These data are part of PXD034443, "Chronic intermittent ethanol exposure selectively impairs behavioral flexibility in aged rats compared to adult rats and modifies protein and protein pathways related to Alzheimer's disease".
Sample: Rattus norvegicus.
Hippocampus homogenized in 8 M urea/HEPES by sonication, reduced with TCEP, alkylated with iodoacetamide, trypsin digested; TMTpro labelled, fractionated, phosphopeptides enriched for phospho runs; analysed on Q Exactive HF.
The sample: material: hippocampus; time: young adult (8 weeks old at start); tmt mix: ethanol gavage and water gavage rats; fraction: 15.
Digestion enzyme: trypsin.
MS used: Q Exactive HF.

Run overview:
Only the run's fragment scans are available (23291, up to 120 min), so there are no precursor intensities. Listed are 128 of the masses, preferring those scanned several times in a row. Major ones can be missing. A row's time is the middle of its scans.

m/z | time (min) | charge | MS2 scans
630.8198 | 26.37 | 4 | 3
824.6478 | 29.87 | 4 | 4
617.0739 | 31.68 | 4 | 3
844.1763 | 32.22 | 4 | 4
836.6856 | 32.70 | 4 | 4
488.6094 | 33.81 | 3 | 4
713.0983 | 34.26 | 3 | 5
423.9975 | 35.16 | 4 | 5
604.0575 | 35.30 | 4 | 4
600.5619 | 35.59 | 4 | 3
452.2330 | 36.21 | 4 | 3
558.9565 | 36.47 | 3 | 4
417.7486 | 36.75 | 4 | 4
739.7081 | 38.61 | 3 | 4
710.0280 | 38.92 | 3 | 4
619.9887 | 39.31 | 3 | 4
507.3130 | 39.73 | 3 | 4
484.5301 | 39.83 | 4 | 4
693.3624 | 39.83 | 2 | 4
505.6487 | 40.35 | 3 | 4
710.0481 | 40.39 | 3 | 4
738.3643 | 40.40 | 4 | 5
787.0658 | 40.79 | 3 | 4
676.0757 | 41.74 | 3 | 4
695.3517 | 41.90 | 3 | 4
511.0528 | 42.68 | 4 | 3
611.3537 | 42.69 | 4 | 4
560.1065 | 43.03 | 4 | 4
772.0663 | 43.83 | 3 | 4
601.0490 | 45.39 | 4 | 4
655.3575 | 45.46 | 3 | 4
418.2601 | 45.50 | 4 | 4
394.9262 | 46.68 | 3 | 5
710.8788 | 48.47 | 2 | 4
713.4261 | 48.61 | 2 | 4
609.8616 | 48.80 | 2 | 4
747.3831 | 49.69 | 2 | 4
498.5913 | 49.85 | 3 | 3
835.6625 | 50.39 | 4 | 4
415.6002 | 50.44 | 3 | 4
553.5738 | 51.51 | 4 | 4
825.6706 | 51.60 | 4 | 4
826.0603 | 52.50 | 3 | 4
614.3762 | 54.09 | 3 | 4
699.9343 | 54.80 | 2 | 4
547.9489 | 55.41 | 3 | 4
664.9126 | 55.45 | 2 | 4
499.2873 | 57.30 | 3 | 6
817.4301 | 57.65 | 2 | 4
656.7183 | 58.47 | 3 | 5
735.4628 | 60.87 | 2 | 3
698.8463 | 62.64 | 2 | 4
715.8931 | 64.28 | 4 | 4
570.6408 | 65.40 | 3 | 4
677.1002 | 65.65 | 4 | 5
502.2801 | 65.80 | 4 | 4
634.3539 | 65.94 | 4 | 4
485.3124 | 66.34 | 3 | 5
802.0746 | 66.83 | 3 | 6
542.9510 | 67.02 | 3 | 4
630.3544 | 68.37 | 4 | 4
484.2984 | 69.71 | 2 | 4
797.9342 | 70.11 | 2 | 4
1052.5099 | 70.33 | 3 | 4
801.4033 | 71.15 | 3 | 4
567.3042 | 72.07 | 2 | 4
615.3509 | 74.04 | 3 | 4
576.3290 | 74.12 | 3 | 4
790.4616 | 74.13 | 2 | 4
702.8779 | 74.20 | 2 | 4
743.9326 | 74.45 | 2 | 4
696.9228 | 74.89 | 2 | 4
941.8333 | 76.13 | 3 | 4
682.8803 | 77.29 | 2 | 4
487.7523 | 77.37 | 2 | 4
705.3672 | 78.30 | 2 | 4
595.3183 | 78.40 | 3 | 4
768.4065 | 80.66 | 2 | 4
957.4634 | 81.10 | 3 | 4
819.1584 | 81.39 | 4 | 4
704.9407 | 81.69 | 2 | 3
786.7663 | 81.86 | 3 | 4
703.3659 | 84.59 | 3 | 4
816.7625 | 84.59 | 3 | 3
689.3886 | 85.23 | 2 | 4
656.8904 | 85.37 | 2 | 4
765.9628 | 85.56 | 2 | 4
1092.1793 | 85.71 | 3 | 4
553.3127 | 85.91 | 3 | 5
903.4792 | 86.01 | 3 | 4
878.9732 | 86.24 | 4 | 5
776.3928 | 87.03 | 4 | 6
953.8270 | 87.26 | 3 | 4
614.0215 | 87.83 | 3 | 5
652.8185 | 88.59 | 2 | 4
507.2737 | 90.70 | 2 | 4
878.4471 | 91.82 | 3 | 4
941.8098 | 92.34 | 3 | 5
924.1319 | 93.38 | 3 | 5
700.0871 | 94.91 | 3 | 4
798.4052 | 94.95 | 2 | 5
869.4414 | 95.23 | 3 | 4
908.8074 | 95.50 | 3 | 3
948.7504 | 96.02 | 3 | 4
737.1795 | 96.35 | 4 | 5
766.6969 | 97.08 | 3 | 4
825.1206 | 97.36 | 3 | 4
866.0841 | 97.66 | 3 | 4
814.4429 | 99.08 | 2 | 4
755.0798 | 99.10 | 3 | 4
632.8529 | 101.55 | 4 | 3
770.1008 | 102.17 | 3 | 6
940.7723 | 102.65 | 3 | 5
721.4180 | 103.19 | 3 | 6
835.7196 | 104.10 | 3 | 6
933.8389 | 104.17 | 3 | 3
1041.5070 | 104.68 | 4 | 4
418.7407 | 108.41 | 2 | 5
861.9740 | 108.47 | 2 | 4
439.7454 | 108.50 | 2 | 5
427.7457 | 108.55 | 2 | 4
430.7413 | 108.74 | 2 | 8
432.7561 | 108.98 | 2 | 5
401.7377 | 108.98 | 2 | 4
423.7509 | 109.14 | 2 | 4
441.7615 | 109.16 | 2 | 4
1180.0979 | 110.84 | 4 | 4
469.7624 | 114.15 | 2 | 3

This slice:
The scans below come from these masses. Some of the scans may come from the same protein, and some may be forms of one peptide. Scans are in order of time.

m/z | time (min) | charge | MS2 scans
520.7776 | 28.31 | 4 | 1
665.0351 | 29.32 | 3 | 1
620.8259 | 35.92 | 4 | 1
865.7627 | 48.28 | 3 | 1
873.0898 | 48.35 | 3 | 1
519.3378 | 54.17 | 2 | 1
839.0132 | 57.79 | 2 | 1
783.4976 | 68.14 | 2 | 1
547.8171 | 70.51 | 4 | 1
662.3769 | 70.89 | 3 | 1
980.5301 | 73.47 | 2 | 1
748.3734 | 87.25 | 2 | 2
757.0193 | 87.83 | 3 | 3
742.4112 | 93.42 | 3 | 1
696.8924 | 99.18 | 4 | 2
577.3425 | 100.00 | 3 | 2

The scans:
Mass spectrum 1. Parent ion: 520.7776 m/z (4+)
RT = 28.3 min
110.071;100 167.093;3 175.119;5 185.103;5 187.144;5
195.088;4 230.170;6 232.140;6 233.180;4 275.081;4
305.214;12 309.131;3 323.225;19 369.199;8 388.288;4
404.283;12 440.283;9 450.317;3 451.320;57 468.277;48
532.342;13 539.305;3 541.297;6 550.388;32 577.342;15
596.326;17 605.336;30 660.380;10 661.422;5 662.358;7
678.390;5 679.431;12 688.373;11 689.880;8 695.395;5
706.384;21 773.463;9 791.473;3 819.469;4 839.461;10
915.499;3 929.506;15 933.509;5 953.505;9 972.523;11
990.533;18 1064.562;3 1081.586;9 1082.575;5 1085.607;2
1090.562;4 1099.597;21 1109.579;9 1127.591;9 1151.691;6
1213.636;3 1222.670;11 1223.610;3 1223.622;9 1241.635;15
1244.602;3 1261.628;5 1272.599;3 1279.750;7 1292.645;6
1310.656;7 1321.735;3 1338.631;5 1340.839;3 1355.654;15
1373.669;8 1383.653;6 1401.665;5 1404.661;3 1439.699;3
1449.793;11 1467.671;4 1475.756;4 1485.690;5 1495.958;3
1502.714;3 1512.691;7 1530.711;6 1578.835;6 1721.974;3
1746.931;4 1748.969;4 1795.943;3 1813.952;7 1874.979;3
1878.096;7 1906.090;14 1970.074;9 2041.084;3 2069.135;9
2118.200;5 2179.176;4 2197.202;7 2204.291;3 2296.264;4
Best hit: [TMTpro]-YHTINGHNC[Carbamidomethyl]EVK[TMTpro] (99%)
From: Heterogeneous nuclear ribonucleoprotein A3 (Hnrnpa3, Q6URK4)
Labelled peaks: 451.320: y1, 550.388: y2, 679.431: y3, 839.461: y4, 953.505: y5, 1090.562: y6, 1261.628: y8, 1475.756: y10, 468.277: b1, 605.336: b2, 706.384: b3, 819.469: b4, 933.509: b5, 990.533: b6, 1127.591: b7, 1241.635: b8, 1401.665: b9, 1530.711: b10, 661.422: y3-H2O, 1244.602: y8-NH3, 688.373: b3-H2O, 915.499: b5-H2O, 972.523: b6-H2O, 1109.579: b7-H2O, 1223.622: b8-H2O, 1383.653: b9-H2O, 1512.691: b10-H2O, 440.283: a1, 577.342: a2, 678.390: a3, 791.473: a4, 1099.597: a7, 1213.636: a8, 1373.669: a9, 1502.714: a10, 167.093: int GH-CO, 195.088: int GH, 275.081: int NC[Carbamidomethyl], 309.131: int NGH, 110.071: imm(H), 305.214: cleaved tag

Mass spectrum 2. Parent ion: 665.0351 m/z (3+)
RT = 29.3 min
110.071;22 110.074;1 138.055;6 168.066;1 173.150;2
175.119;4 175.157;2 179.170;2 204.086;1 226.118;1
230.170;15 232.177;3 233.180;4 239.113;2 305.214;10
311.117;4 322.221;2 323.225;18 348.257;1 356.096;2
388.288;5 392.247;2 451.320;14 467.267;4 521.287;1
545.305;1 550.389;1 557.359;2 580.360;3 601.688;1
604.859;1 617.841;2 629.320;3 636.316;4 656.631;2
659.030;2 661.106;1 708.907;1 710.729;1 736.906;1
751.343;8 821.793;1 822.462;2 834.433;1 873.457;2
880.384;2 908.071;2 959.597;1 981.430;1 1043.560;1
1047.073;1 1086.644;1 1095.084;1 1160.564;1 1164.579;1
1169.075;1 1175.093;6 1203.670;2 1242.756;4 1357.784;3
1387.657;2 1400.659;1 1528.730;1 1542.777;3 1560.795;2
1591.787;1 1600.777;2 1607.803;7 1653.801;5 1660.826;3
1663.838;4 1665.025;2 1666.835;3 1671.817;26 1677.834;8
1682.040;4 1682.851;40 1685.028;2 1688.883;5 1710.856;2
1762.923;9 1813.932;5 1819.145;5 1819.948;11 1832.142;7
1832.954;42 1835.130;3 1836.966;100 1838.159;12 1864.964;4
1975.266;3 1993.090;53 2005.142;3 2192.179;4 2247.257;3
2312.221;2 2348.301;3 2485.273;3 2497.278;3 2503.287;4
Best hit: [TMTpro]-SEDDETK[TMTpro]EK[TMTpro] (90%)
From: Protein PAT1 homolog 1 (Patl1, B5DF93)
Labelled peaks: 451.320: y1, 580.360: y2, 557.359: y4²⁺, 1242.756: y5, 1357.784: y6, 736.906: y7²⁺, 392.247: b1, 521.287: b2, 636.316: b3, 751.343: b4, 880.384: b5, 981.430: b6, 1542.777: b8, 659.030: precursor-H2O³⁺, 1993.090: precursor, 305.214: cleaved tag

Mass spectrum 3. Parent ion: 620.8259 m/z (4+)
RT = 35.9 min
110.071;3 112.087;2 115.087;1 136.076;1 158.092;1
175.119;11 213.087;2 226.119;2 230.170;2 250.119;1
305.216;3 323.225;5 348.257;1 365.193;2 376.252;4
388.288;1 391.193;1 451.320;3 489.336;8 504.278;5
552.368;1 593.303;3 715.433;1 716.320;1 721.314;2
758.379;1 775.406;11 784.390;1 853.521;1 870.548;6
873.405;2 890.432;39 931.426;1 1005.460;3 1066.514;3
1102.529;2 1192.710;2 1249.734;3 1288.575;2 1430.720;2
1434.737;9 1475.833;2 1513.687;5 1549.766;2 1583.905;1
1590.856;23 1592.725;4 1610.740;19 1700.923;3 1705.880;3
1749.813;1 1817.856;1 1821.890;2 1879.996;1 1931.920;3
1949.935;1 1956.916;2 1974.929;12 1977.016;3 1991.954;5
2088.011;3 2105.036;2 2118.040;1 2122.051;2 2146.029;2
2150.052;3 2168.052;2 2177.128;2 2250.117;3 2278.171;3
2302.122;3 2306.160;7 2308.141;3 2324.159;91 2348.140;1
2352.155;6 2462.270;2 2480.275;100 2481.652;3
Best hit: [TMTpro]-ALPQRPPQGPEDDRDLSER (99%)
From: Protein PAT1 homolog 1 (Patl1, B5DF93)
Labelled peaks: 175.119: y1, 391.193: y3, 504.278: y4, 775.406: y6, 890.432: y7, 1005.460: y8, 1288.575: y11, 1513.687: y13, 1610.740: y14, 1991.954: y17, 2105.036: y18, 376.252: b1, 489.336: b2, 870.548: b5, 1192.710: b8, 1249.734: b9, 1475.833: b11, 1590.856: b12, 1705.880: b13, 1977.016: b15, 2177.128: b17, 2306.160: b18, 158.092: y1-NH3, 758.379: y6-NH3, 873.405: y7-NH3, 1592.725: y14-H2O, 1749.813: y15-NH3, 1974.929: y17-NH3, 2088.011: y18-NH3, 853.521: b5-NH3, 348.257: a1, 2278.171: a18, 2480.275: precursor, 112.087: imm(R-NH3), 305.216: cleaved tag

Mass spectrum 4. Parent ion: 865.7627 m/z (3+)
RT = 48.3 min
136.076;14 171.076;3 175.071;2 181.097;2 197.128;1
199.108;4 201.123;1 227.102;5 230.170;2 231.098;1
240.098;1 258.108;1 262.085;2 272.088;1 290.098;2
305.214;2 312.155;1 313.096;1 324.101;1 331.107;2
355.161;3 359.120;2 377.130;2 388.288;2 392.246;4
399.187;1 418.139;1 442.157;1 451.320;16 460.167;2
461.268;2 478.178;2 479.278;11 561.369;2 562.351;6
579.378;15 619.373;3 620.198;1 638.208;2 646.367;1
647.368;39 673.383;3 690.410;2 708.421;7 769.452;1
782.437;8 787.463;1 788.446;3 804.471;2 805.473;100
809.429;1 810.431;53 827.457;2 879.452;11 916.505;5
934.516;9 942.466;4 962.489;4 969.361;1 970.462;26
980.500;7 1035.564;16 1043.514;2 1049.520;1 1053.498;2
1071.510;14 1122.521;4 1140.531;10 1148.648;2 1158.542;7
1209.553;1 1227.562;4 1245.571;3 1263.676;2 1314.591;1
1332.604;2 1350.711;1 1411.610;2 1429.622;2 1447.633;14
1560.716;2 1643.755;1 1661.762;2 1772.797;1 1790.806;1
Best hit: [TMTpro]-SSPAYC[Carbamidomethyl]TSSSDITEPEQK[TMTpro] (99%)
From: Ras/Rap GTPase-activating protein SynGAP (Syngap1, Q9QUH6)
Labelled peaks: 451.320: y1, 579.378: y2, 708.421: y3, 805.473: y4, 934.516: y5, 1035.564: y6, 1148.648: y7, 1263.676: y8, 1350.711: y9, 392.246: b1, 479.278: b2, 647.368: b4, 810.431: b5, 970.462: b6, 1071.510: b7, 1158.542: b8, 1245.571: b9, 1332.604: b10, 1447.633: b11, 1560.716: b12, 1661.762: b13, 1790.806: b14, 561.369: y2-H2O, 562.351: y2-NH3, 690.410: y3-H2O, 787.463: y4-H2O, 788.446: y4-NH3, 916.505: y5-H2O, 461.268: b2-H2O, 1053.498: b7-H2O, 1140.531: b8-H2O, 1227.562: b9-H2O, 1314.591: b10-H2O, 1429.622: b11-H2O, 1643.755: b13-H2O, 1772.797: b14-H2O, 619.373: a4, 782.437: a5, 942.466: a6, 1043.514: a7, 175.071: int SS, 199.108: int EP-CO, 227.102: int EP, 231.098: int TE, 240.098: int EQ-H2O, 258.108: int EQ, 262.085: int C[Carbamidomethyl]T, 272.088: int SSD-H2O, 290.098: int SSD, 324.101: int YC[Carbamidomethyl], 355.161: int PEQ, 377.130: int SSSD, 136.076: imm(Y), 305.214: cleaved tag

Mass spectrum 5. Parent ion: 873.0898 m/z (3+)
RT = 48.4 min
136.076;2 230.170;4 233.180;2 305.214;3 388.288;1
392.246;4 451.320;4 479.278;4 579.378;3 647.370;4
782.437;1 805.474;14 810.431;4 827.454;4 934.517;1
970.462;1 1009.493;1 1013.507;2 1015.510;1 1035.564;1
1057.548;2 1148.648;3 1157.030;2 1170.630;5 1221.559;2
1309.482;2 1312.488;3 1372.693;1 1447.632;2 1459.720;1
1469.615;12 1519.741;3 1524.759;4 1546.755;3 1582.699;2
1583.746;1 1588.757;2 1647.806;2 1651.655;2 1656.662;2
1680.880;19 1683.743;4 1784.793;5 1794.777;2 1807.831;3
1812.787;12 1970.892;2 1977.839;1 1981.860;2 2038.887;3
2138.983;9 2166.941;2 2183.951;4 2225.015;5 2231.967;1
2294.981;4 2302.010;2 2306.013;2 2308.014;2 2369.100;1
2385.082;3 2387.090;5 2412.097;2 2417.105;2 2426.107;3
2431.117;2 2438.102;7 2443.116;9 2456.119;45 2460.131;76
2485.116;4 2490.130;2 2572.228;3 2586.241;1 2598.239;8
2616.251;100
Against scan 4, this peptide measures about 21.98 Da heavier. The peaks in common include scan 4's b5, b6, y1, y2, y4, y5, y6 and y7. Moved by the same mass: scan 4's b11 to 1469.615, b12 to 1582.699, b13 to 1683.743, b14 to 1812.787, y9 to 1372.693.
Best hit: [TMTpro]-SSPAYC[Carbamidomethyl]TSSSDITEPEQK[TMTpro] with a sodium ion in place of a proton (+21.982 Da) (unlocalised) (90%)
From: Ras/Rap GTPase-activating protein SynGAP (Syngap1, Q9QUH6)
Labelled peaks: 451.320: y1, 579.378: y2, 805.474: y4, 934.517: y5, 1035.564: y6, 1148.648: y7, 1372.693: y9, 1459.720: y10, 1546.755: y11, 1647.806: y12, 1807.831: y13, 1970.892: y14, 2138.983: y16, 392.246: b1, 479.278: b2, 647.370: b4, 810.431: b5, 970.462: b6, 1469.615: b11, 1582.699: b12, 1683.743: b13, 1812.787: b14, 2038.887: b16, 2166.941: b17, 1794.777: b14-H2O, 782.437: a5, 1784.793: a14, 136.076: imm(Y), 305.214: cleaved tag

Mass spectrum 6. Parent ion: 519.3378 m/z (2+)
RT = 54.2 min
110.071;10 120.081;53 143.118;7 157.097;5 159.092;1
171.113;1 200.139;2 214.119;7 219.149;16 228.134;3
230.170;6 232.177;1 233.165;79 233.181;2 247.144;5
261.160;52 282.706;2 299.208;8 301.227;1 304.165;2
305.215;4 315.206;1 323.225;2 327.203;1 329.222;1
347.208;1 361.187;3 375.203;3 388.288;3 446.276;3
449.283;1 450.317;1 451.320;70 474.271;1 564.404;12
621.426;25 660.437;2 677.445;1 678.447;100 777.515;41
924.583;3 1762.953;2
Best hit: IFVGGIK[TMTpro] (60%); LFVGGIK[TMTpro] (35%)
Mass alone cannot separate the I and L versions.
From: Heterogeneous nuclear ribonucleoprotein A3 (Hnrnpa3, Q6URK4) (or a close relative)
Labelled peaks for the leading candidate: 451.320: y1, 564.404: y2, 621.426: y3, 678.447: y4, 777.515: y5, 924.583: y6, 261.160: b2, 474.271: b5, 660.437: y4-H2O, 233.165: a2, 446.276: a5, 143.118: int GI-CO, 157.097: int VG, 171.113: int GI, 214.119: int VGG, 219.149: int FV-CO, 228.134: int GGI, 247.144: int FV, 304.165: int FVG, 327.203: int VGGI, 361.187: int FVGG, 120.081: imm(F), 305.215: cleaved tag

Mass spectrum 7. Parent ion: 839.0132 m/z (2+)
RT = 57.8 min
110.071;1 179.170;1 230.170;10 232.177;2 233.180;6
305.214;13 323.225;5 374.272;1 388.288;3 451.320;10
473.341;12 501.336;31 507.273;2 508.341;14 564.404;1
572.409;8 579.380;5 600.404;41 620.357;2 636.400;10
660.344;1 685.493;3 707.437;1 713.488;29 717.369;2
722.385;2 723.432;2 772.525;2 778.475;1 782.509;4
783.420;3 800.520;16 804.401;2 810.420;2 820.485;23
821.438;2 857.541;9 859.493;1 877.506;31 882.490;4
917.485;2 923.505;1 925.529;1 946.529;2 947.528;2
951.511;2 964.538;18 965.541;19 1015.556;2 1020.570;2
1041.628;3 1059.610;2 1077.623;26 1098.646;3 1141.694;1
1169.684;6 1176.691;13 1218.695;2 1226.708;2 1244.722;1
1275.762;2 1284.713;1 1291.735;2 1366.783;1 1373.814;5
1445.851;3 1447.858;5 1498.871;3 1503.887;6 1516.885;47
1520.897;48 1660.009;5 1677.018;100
Best hit: [TMTpro]-PVVLSGPSGAGK[TMTpro] (99%)
From: Guanylate kinase (Guk1, A6HEY0)
Labelled peaks: 451.320: y1, 508.341: y2, 579.380: y3, 636.400: y4, 723.432: y5, 820.485: y6, 877.506: y7, 964.538: y8, 1077.623: y9, 1176.691: y10, 1275.762: y11, 501.336: b2, 600.404: b3, 713.488: b4, 800.520: b5, 857.541: b6, 1041.628: b8, 1098.646: b9, 1169.684: b10, 1226.708: b11, 859.493: y7-H2O, 946.529: y8-H2O, 1059.610: y9-H2O, 782.509: b5-H2O, 374.272: a1, 473.341: a2, 572.409: a3, 685.493: a4, 772.525: a5, 1141.694: a10, 1677.018: precursor, 305.214: cleaved tag, 965.541: y8 isotope

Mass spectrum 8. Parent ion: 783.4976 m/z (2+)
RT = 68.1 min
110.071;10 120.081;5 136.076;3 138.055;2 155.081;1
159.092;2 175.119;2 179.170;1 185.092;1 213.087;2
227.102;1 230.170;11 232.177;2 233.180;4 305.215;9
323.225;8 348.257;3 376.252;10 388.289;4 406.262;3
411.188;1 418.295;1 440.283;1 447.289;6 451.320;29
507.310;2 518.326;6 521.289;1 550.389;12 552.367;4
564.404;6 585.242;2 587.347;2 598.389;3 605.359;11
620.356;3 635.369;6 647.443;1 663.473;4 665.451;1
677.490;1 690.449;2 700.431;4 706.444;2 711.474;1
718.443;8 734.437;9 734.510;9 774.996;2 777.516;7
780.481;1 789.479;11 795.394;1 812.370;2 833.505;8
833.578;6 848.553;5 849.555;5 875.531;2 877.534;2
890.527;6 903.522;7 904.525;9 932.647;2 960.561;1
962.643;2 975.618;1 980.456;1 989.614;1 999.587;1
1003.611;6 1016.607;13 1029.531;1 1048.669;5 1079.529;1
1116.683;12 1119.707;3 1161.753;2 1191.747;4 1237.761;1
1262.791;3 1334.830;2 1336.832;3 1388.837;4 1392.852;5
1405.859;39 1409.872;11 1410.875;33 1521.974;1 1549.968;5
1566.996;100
Best hit: [TMTpro]-AAASIANIVK[TMTpro] (99%)
From: T-complex protein 1 subunit alpha (Tcp1, P28480)
Labelled peaks: 451.320: y1, 550.389: y2, 663.473: y3, 777.516: y4, 848.553: y5, 1048.669: y7, 1119.707: y8, 376.252: b1, 447.289: b2, 518.326: b3, 605.359: b4, 718.443: b5, 789.479: b6, 903.522: b7, 1016.607: b8, 587.347: b4-H2O, 700.431: b5-H2O, 999.587: b8-NH3, 348.257: a1, 690.449: a5, 875.531: a7, 305.215: cleaved tag, 849.555: y5 isotope

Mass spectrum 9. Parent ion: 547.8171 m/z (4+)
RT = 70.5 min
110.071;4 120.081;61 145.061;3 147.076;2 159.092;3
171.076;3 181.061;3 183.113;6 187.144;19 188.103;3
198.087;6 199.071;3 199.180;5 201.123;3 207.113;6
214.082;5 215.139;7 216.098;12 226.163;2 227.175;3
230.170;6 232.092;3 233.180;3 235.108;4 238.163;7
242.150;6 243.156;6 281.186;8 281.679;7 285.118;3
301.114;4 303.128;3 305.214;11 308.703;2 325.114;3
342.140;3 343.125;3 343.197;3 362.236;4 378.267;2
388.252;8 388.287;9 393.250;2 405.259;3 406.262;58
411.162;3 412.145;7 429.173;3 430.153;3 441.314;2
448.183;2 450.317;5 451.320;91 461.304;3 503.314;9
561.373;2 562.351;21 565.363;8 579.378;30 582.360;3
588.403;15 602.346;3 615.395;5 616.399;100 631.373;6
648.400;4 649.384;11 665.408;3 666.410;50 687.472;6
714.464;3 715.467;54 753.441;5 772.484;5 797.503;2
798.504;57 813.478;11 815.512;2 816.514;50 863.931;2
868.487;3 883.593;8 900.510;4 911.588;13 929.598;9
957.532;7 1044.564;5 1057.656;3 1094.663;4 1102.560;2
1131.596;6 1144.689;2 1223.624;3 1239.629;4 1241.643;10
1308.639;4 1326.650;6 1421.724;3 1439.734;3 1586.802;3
Best hit: [TMTpro]-TPLVTIQSSGSFSQK[TMTpro] (99%)
From: Murinoglobulin-1 (Mug1, Q03626)
Labelled peaks: 451.320: y1, 226.163: y1²⁺, 579.378: y2, 666.410: y3, 813.478: y4, 900.510: y5, 957.532: y6, 1044.564: y7, 1131.596: y8, 406.262: b1, 503.314: b2, 616.399: b3, 715.467: b4, 816.514: b5, 929.598: b6, 1057.656: b7, 1144.689: b8, 562.351: y2-NH3, 281.679: y2-NH3²⁺, 648.400: y3-H2O, 649.384: y3-NH3, 1241.643: y9-H2O, 798.504: b5-H2O, 911.588: b6-H2O, 378.267: a1, 588.403: a3, 687.472: a4, 145.061: int SG, 183.113: int VT-H2O, 187.144: int TI-CO, 188.103: int QS-CO, 198.087: int QS-H2O, 201.123: int VT, 207.113: int SF-CO, 214.082: int SSG-H2O, 215.139: int TI, 216.098: int QS, 232.092: int SSG, 235.108: int SF, 242.150: int IQ, 285.118: int QSS-H2O, 303.128: int QSS, 343.197: int TIQ, 120.081: imm(F), 305.214: cleaved tag

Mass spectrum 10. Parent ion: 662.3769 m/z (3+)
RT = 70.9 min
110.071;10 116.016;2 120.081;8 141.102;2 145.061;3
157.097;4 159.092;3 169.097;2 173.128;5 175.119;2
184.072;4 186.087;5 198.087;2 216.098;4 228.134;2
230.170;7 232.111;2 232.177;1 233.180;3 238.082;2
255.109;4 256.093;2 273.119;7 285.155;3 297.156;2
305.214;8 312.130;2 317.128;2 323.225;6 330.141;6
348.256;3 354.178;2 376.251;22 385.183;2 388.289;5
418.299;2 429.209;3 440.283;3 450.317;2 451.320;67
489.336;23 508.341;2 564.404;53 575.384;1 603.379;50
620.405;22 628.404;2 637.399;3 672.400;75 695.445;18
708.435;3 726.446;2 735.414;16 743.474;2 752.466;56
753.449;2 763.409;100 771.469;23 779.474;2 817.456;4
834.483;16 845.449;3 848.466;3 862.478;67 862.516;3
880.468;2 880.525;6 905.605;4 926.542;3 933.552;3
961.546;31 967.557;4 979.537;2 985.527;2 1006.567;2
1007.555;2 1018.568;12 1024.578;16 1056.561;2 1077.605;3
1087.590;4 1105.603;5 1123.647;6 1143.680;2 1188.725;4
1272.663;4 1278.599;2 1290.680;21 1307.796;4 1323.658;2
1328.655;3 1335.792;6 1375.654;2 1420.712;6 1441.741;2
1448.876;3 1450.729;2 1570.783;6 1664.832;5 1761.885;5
Best hit: [TMTpro]-ALNC[Carbamidomethyl]VVGSQGMLK[TMTpro] (99%)
From: T-complex protein 1 subunit alpha (Tcp1, P28480)
Labelled peaks: 451.320: y1, 564.404: y2, 695.445: y3, 752.466: y4, 880.525: y5, 967.557: y6, 1024.578: y7, 1123.647: y8, 376.251: b1, 489.336: b2, 603.379: b3, 763.409: b4, 862.478: b5, 961.546: b6, 1018.568: b7, 1105.603: b8, 1290.680: b10, 1006.567: y7-H2O, 1007.555: y7-NH3, 845.449: b5-NH3, 1087.590: b8-H2O, 1272.663: b10-H2O, 348.256: a1, 575.384: a3, 735.414: a4, 834.483: a5, 933.552: a6, 1077.605: a8, 145.061: int GS, 157.097: int VG, 186.087: int QG, 198.087: int SQ-H2O, 216.098: int SQ, 228.134: int LN, 255.109: int GSQ-H2O, 273.119: int GSQ, 317.128: int QGM, 330.141: int GSQG, 305.214: cleaved tag

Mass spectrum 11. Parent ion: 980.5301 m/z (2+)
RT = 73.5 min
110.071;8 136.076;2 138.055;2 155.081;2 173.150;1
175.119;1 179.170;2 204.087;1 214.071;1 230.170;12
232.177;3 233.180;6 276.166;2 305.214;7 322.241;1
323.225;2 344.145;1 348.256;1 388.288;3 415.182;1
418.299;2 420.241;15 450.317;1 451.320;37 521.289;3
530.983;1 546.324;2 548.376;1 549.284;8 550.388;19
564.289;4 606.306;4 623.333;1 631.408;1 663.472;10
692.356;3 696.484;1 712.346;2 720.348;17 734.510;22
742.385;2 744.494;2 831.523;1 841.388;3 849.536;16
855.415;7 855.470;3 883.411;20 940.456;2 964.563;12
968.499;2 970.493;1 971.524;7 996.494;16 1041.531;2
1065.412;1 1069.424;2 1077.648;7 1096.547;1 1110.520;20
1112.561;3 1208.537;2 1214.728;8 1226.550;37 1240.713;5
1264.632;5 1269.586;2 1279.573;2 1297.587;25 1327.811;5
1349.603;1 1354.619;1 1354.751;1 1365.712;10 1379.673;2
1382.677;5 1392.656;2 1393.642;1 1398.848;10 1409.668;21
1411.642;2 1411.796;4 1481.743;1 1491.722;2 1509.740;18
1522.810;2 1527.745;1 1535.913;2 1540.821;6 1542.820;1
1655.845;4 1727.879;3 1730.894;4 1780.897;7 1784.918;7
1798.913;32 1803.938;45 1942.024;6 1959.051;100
Best hit: [TMTpro]-DEGNYLDDALVK[TMTpro] (99%)
From: Annexin (Anxa4, A6IAZ2)
Labelled peaks: 451.320: y1, 550.388: y2, 663.472: y3, 734.510: y4, 849.536: y5, 964.563: y6, 1077.648: y7, 1240.713: y8, 1354.751: y9, 1540.821: y11, 420.241: b1, 549.284: b2, 606.306: b3, 720.348: b4, 883.411: b5, 996.494: b6, 1226.550: b8, 1297.587: b9, 1509.740: b11, 831.523: y5-H2O, 1522.810: y11-H2O, 1208.537: b8-H2O, 1279.573: b9-H2O, 1392.656: b10-H2O, 1393.642: b10-NH3, 1491.722: b11-H2O, 521.289: a2, 692.356: a4, 855.415: a5, 968.499: a6, 1269.586: a9, 1481.743: a11, 971.524: precursor-H2O²⁺, 344.145: int LDD, 415.182: int LDDA, 136.076: imm(Y), 305.214: cleaved tag

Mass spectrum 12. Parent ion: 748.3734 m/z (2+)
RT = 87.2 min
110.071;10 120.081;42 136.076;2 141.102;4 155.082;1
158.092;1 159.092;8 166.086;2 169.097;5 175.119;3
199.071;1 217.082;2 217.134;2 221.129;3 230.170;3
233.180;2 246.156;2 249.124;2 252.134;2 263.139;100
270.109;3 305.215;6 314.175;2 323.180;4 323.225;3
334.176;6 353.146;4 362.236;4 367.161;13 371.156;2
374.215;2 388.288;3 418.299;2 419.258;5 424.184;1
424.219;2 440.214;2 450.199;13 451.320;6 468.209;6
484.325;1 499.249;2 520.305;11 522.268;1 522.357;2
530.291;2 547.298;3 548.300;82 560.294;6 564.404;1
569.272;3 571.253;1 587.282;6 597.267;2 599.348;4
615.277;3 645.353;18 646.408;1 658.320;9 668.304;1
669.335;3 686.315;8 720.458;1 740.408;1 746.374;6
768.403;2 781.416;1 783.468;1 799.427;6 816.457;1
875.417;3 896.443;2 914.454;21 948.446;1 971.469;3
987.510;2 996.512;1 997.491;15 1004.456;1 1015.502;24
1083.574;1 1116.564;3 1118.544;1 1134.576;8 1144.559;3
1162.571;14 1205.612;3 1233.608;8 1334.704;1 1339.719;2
Best hit: [TMTpro]-GGEPPGDTFAPF (99%)
From: Ras/Rap GTPase-activating protein SynGAP (Syngap1, Q9QUH6)
Labelled peaks: 166.086: y1, 263.139: y2, 334.176: y3, 948.446: y9, 362.236: b1, 419.258: b2, 548.300: b3, 645.353: b4, 799.427: b6, 914.454: b7, 1015.502: b8, 1162.571: b9, 1233.608: b10, 530.291: b3-H2O, 781.416: b6-H2O, 896.443: b7-H2O, 997.491: b8-H2O, 1144.559: b9-H2O, 520.305: a3, 987.510: a8, 1134.576: a9, 1205.612: a10, 141.102: int AP-CO, 155.082: int PG, 169.097: int AP, 199.071: int DT-H2O, 217.082: int DT, 221.129: int TF-CO, 249.124: int TF, 252.134: int PPG, 270.109: int PGD, 367.161: int PPGD, 371.156: int PGDT, 468.209: int PPGDT, 615.277: int PPGDTF, 120.081: imm(F), 305.215: cleaved tag

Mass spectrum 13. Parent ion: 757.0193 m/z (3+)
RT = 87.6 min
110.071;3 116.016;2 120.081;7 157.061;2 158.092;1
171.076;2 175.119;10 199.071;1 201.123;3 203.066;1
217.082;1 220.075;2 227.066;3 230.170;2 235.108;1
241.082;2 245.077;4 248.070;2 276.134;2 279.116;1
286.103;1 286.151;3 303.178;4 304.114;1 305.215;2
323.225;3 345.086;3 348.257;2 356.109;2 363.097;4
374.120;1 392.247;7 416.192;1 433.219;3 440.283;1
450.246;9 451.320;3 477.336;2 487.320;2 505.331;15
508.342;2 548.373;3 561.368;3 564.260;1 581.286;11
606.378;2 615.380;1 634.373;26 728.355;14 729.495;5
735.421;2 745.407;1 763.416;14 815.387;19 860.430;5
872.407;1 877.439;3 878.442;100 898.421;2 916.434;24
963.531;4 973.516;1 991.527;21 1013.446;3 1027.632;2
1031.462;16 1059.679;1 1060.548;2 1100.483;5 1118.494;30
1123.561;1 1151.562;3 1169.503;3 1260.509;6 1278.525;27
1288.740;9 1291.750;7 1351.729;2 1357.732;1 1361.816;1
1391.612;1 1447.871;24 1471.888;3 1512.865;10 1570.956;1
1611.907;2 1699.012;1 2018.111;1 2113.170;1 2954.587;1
Best hit: [TMTpro]-SLEEDIC[Carbamidomethyl]SDTSFMFQR (99%)
From: Annexin (Anxa4, A6IAZ2)
Labelled peaks: 175.119: y1, 303.178: y2, 450.246: y3, 581.286: y4, 728.355: y5, 815.387: y6, 916.434: y7, 1031.462: y8, 1118.494: y9, 1278.525: y10, 1391.612: y11, 392.247: b1, 505.331: b2, 634.373: b3, 763.416: b4, 878.442: b5, 991.527: b6, 1151.562: b7, 158.092: y1-NH3, 286.151: y2-NH3, 433.219: y3-NH3, 564.260: y4-NH3, 898.421: y7-H2O, 1013.446: y8-H2O, 1100.483: y9-H2O, 1260.509: y10-H2O, 487.320: b2-H2O, 745.407: b4-H2O, 860.430: b5-H2O, 973.516: b6-H2O, 477.336: a2, 606.378: a3, 735.421: a4, 963.531: a6, 1123.561: a7, 199.071: int DT-H2O, 203.066: int SD, 217.082: int DT, 220.075: int C[Carbamidomethyl]S-CO, 227.066: int ED-H2O, 235.108: int SF, 245.077: int ED, 248.070: int C[Carbamidomethyl]S, 276.134: int FQ, 279.116: int FM, 286.103: int SDT-H2O, 304.114: int SDT, 345.086: int C[Carbamidomethyl]SD-H2O, 356.109: int EED-H2O, 363.097: int C[Carbamidomethyl]SD, 374.120: int EED, 120.081: imm(F), 305.215: cleaved tag

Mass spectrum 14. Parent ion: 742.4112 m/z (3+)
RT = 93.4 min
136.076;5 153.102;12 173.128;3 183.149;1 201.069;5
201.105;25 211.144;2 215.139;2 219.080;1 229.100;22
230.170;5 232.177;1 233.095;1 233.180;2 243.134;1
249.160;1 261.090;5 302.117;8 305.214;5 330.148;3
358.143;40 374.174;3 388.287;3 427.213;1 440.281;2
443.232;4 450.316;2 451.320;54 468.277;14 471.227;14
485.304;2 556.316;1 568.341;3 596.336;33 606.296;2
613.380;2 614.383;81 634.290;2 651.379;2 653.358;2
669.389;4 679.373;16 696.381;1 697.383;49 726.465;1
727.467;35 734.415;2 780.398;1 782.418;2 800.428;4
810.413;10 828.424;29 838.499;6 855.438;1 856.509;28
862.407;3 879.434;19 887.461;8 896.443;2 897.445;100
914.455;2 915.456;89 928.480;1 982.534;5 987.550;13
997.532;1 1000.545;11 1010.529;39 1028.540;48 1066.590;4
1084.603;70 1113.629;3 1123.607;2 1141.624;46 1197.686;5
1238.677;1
Best hit: [TMTpro]-YQTMSILPMELYK[TMTpro] (99%)
From: Ras/Rap GTPase-activating protein SynGAP (Syngap1, Q9QUH6)
Labelled peaks: 451.320: y1, 614.383: y2, 727.467: y3, 856.509: y4, 987.550: y5, 1084.603: y6, 1197.686: y7, 468.277: b1, 596.336: b2, 697.383: b3, 828.424: b4, 915.456: b5, 1028.540: b6, 1141.624: b7, 1238.677: b8, 838.499: y4-H2O, 1066.590: y6-H2O, 679.373: b3-H2O, 810.413: b4-H2O, 897.445: b5-H2O, 1010.529: b6-H2O, 1123.607: b7-H2O, 440.281: a1, 568.341: a2, 669.389: a3, 800.428: a4, 887.461: a5, 1000.545: a6, 1113.629: a7, 183.149: int LP-CO, 201.069: int MS-H2O, 201.105: int PM-CO, 211.144: int LP, 215.139: int EL-CO, 219.080: int MS, 229.100: int PM, 233.095: int TM, 243.134: int EL, 261.090: int ME, 358.143: int PME, 374.174: int MEL, 471.227: int LPME, 634.290: int PMELY, 136.076: imm(Y), 305.214: cleaved tag

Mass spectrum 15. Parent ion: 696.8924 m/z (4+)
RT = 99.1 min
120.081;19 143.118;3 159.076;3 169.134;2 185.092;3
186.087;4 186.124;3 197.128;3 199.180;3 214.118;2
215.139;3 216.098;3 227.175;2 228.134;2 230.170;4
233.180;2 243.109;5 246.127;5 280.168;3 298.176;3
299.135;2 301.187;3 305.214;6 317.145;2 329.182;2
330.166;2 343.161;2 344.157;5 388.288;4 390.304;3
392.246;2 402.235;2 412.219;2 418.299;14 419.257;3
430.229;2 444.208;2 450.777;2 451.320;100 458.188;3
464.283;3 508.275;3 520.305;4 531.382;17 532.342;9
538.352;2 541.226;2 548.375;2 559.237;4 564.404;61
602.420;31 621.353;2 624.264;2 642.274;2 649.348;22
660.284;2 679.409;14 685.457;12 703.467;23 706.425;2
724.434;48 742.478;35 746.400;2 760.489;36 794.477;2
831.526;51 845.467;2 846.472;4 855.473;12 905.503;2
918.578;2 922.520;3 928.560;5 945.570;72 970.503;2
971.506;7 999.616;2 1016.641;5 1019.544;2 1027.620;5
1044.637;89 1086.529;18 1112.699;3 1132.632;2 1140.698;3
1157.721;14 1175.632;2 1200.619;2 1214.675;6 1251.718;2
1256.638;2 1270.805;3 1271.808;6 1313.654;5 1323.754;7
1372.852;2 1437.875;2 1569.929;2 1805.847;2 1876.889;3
Best hit: [TMTpro]-ILATGANVILTTGGIDDMC[Carbamidomethyl]LK[TMTpro] (99%)
From: T-complex protein 1 subunit alpha (Tcp1, P28480)
Labelled peaks: 451.320: y1, 564.404: y2, 724.434: y3, 855.473: y4, 970.503: y5, 418.299: b1, 531.382: b2, 602.420: b3, 703.467: b4, 760.489: b5, 831.526: b6, 945.570: b7, 1044.637: b8, 1157.721: b9, 1270.805: b10, 706.425: y3-H2O, 685.457: b4-H2O, 742.478: b5-H2O, 1027.620: b8-NH3, 1140.698: b9-NH3, 1569.929: b14-NH3, 390.304: a1, 1016.641: a8, 159.076: int TG, 186.087: int AN, 186.124: int NV-CO, 197.128: int LT-H2O, 199.180: int IL-CO, 214.118: int NV, 215.139: int LT, 216.098: int TGG, 227.175: int IL, 228.134: int GGI, 243.109: int GAN, 317.145: int TTGG, 329.182: int TGGI, 343.161: int GGID, 344.157: int TGAN, 305.214: cleaved tag
Apparently also in the isolation window: [TMTpro]-SQEPVTLDFLDAELENDIK[TMTpro] [z=4] - 520.305: b2, 649.348: b3, 746.400: b4, 845.467: b5, 922.520: y5

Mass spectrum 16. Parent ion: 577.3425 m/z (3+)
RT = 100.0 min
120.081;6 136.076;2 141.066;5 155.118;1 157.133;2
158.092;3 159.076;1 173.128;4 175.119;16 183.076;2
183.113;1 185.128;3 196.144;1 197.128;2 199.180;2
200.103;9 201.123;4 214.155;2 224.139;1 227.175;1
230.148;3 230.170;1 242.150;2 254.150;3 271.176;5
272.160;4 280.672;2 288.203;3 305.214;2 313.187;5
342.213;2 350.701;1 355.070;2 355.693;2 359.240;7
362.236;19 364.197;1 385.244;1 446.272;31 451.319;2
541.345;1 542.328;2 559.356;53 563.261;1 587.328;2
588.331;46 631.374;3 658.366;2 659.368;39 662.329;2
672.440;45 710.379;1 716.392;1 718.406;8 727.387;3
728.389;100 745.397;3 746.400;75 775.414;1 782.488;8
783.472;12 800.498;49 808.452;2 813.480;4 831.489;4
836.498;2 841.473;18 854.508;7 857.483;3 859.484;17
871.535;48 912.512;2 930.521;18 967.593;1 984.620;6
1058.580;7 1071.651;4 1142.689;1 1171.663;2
Best hit: [TMTpro]-GPEASLAQLISALR (99%)
From: Tumor necrosis factor receptor superfamily member 21 (Tnfrsf21, D3ZF92)
Labelled peaks: 175.119: y1, 288.203: y2, 359.240: y3, 446.272: y4, 559.356: y5, 672.440: y6, 800.498: y7, 871.535: y8, 984.620: y9, 1071.651: y10, 1142.689: y11, 362.236: b1, 588.331: b3, 659.368: b4, 746.400: b5, 859.484: b6, 930.521: b7, 1058.580: b8, 1171.663: b9, 158.092: y1-NH3, 271.176: y2-NH3, 342.213: y3-NH3, 541.345: y5-H2O, 542.328: y5-NH3, 782.488: y7-H2O, 783.472: y7-NH3, 854.508: y8-NH3, 967.593: y9-NH3, 728.389: b5-H2O, 841.473: b6-H2O, 912.512: b7-H2O, 631.374: a4, 718.406: a5, 831.489: a6, 141.066: int AS-H2O, 157.133: int LA-CO, 159.076: int AS, 173.128: int SL-CO, 183.113: int SL-H2O, 185.128: int LA, 199.180: int LI-CO, 200.103: int AQ, 201.123: int SL, 214.155: int QL-CO, 227.175: int LI, 242.150: int QL, 254.150: int ASL-H2O, 272.160: int ASL, 313.187: int LAQ, 385.244: int LISA, 305.214: cleaved tag

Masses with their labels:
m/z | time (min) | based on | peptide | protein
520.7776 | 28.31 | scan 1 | [TMTpro]-YHTINGHNC[Carbamidomethyl]EVK[TMTpro] | Hnrnpa3
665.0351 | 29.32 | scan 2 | [TMTpro]-SEDDETK[TMTpro]EK[TMTpro] | Patl1
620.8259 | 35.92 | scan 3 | [TMTpro]-ALPQRPPQGPEDDRDLSER | Patl1
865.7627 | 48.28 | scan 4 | [TMTpro]-SSPAYC[Carbamidomethyl]TSSSDITEPEQK[TMTpro] | Syngap1
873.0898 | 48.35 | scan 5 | [TMTpro]-SSPAYC[Carbamidomethyl]TSSSDITEPEQK[TMTpro] with a sodium ion in place of a proton (+21.982 Da); the site is not settled | Syngap1
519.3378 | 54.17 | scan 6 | IFVGGIK[TMTpro] (I or L uncertain) | Hnrnpa3 (or a close relative)
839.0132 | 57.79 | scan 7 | [TMTpro]-PVVLSGPSGAGK[TMTpro] | Guk1
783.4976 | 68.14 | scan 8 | [TMTpro]-AAASIANIVK[TMTpro] | Tcp1
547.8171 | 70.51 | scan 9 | [TMTpro]-TPLVTIQSSGSFSQK[TMTpro] | Mug1
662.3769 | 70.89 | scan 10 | [TMTpro]-ALNC[Carbamidomethyl]VVGSQGMLK[TMTpro] | Tcp1
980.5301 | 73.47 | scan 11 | [TMTpro]-DEGNYLDDALVK[TMTpro] | Anxa4
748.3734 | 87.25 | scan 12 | [TMTpro]-GGEPPGDTFAPF | Syngap1
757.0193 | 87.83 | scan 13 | [TMTpro]-SLEEDIC[Carbamidomethyl]SDTSFMFQR | Anxa4
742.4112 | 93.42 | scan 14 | [TMTpro]-YQTMSILPMELYK[TMTpro] | Syngap1
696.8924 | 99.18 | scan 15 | [TMTpro]-ILATGANVILTTGGIDDMC[Carbamidomethyl]LK[TMTpro] | Tcp1
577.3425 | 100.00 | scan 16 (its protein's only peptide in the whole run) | [TMTpro]-GPEASLAQLISALR | Tnfrsf21 (rests on one peptide)

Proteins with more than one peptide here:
- Scans 1 and 6: 2 peptides of Heterogeneous nuclear ribonucleoprotein A3 (Hnrnpa3, Q6URK4). These scans cover residues 128-134 and 188-199 of its 379 residues. 1 of the peptides could also come from a close relative.
- Scans 2 and 3: 2 peptides of Protein PAT1 homolog 1 (Patl1, B5DF93). These scans cover residues 153-171 and 505-513 of its 770 residues.
- Scans 4, 5, 12 and 14: 3 peptides of Ras/Rap GTPase-activating protein SynGAP (Syngap1, Q9QUH6). These scans cover residues 406-418, 816-833 and 968-979 of its 1308 residues.
- Scans 8, 10 and 15: 3 peptides of T-complex protein 1 subunit alpha (Tcp1, P28480). These scans cover residues 24-33, 215-227 and 278-298 of its 556 residues.
- Scans 11 and 13: 2 peptides of Annexin (Anxa4, A6IAZ2). These scans cover residues 135-150 and 161-172 of its 319 residues.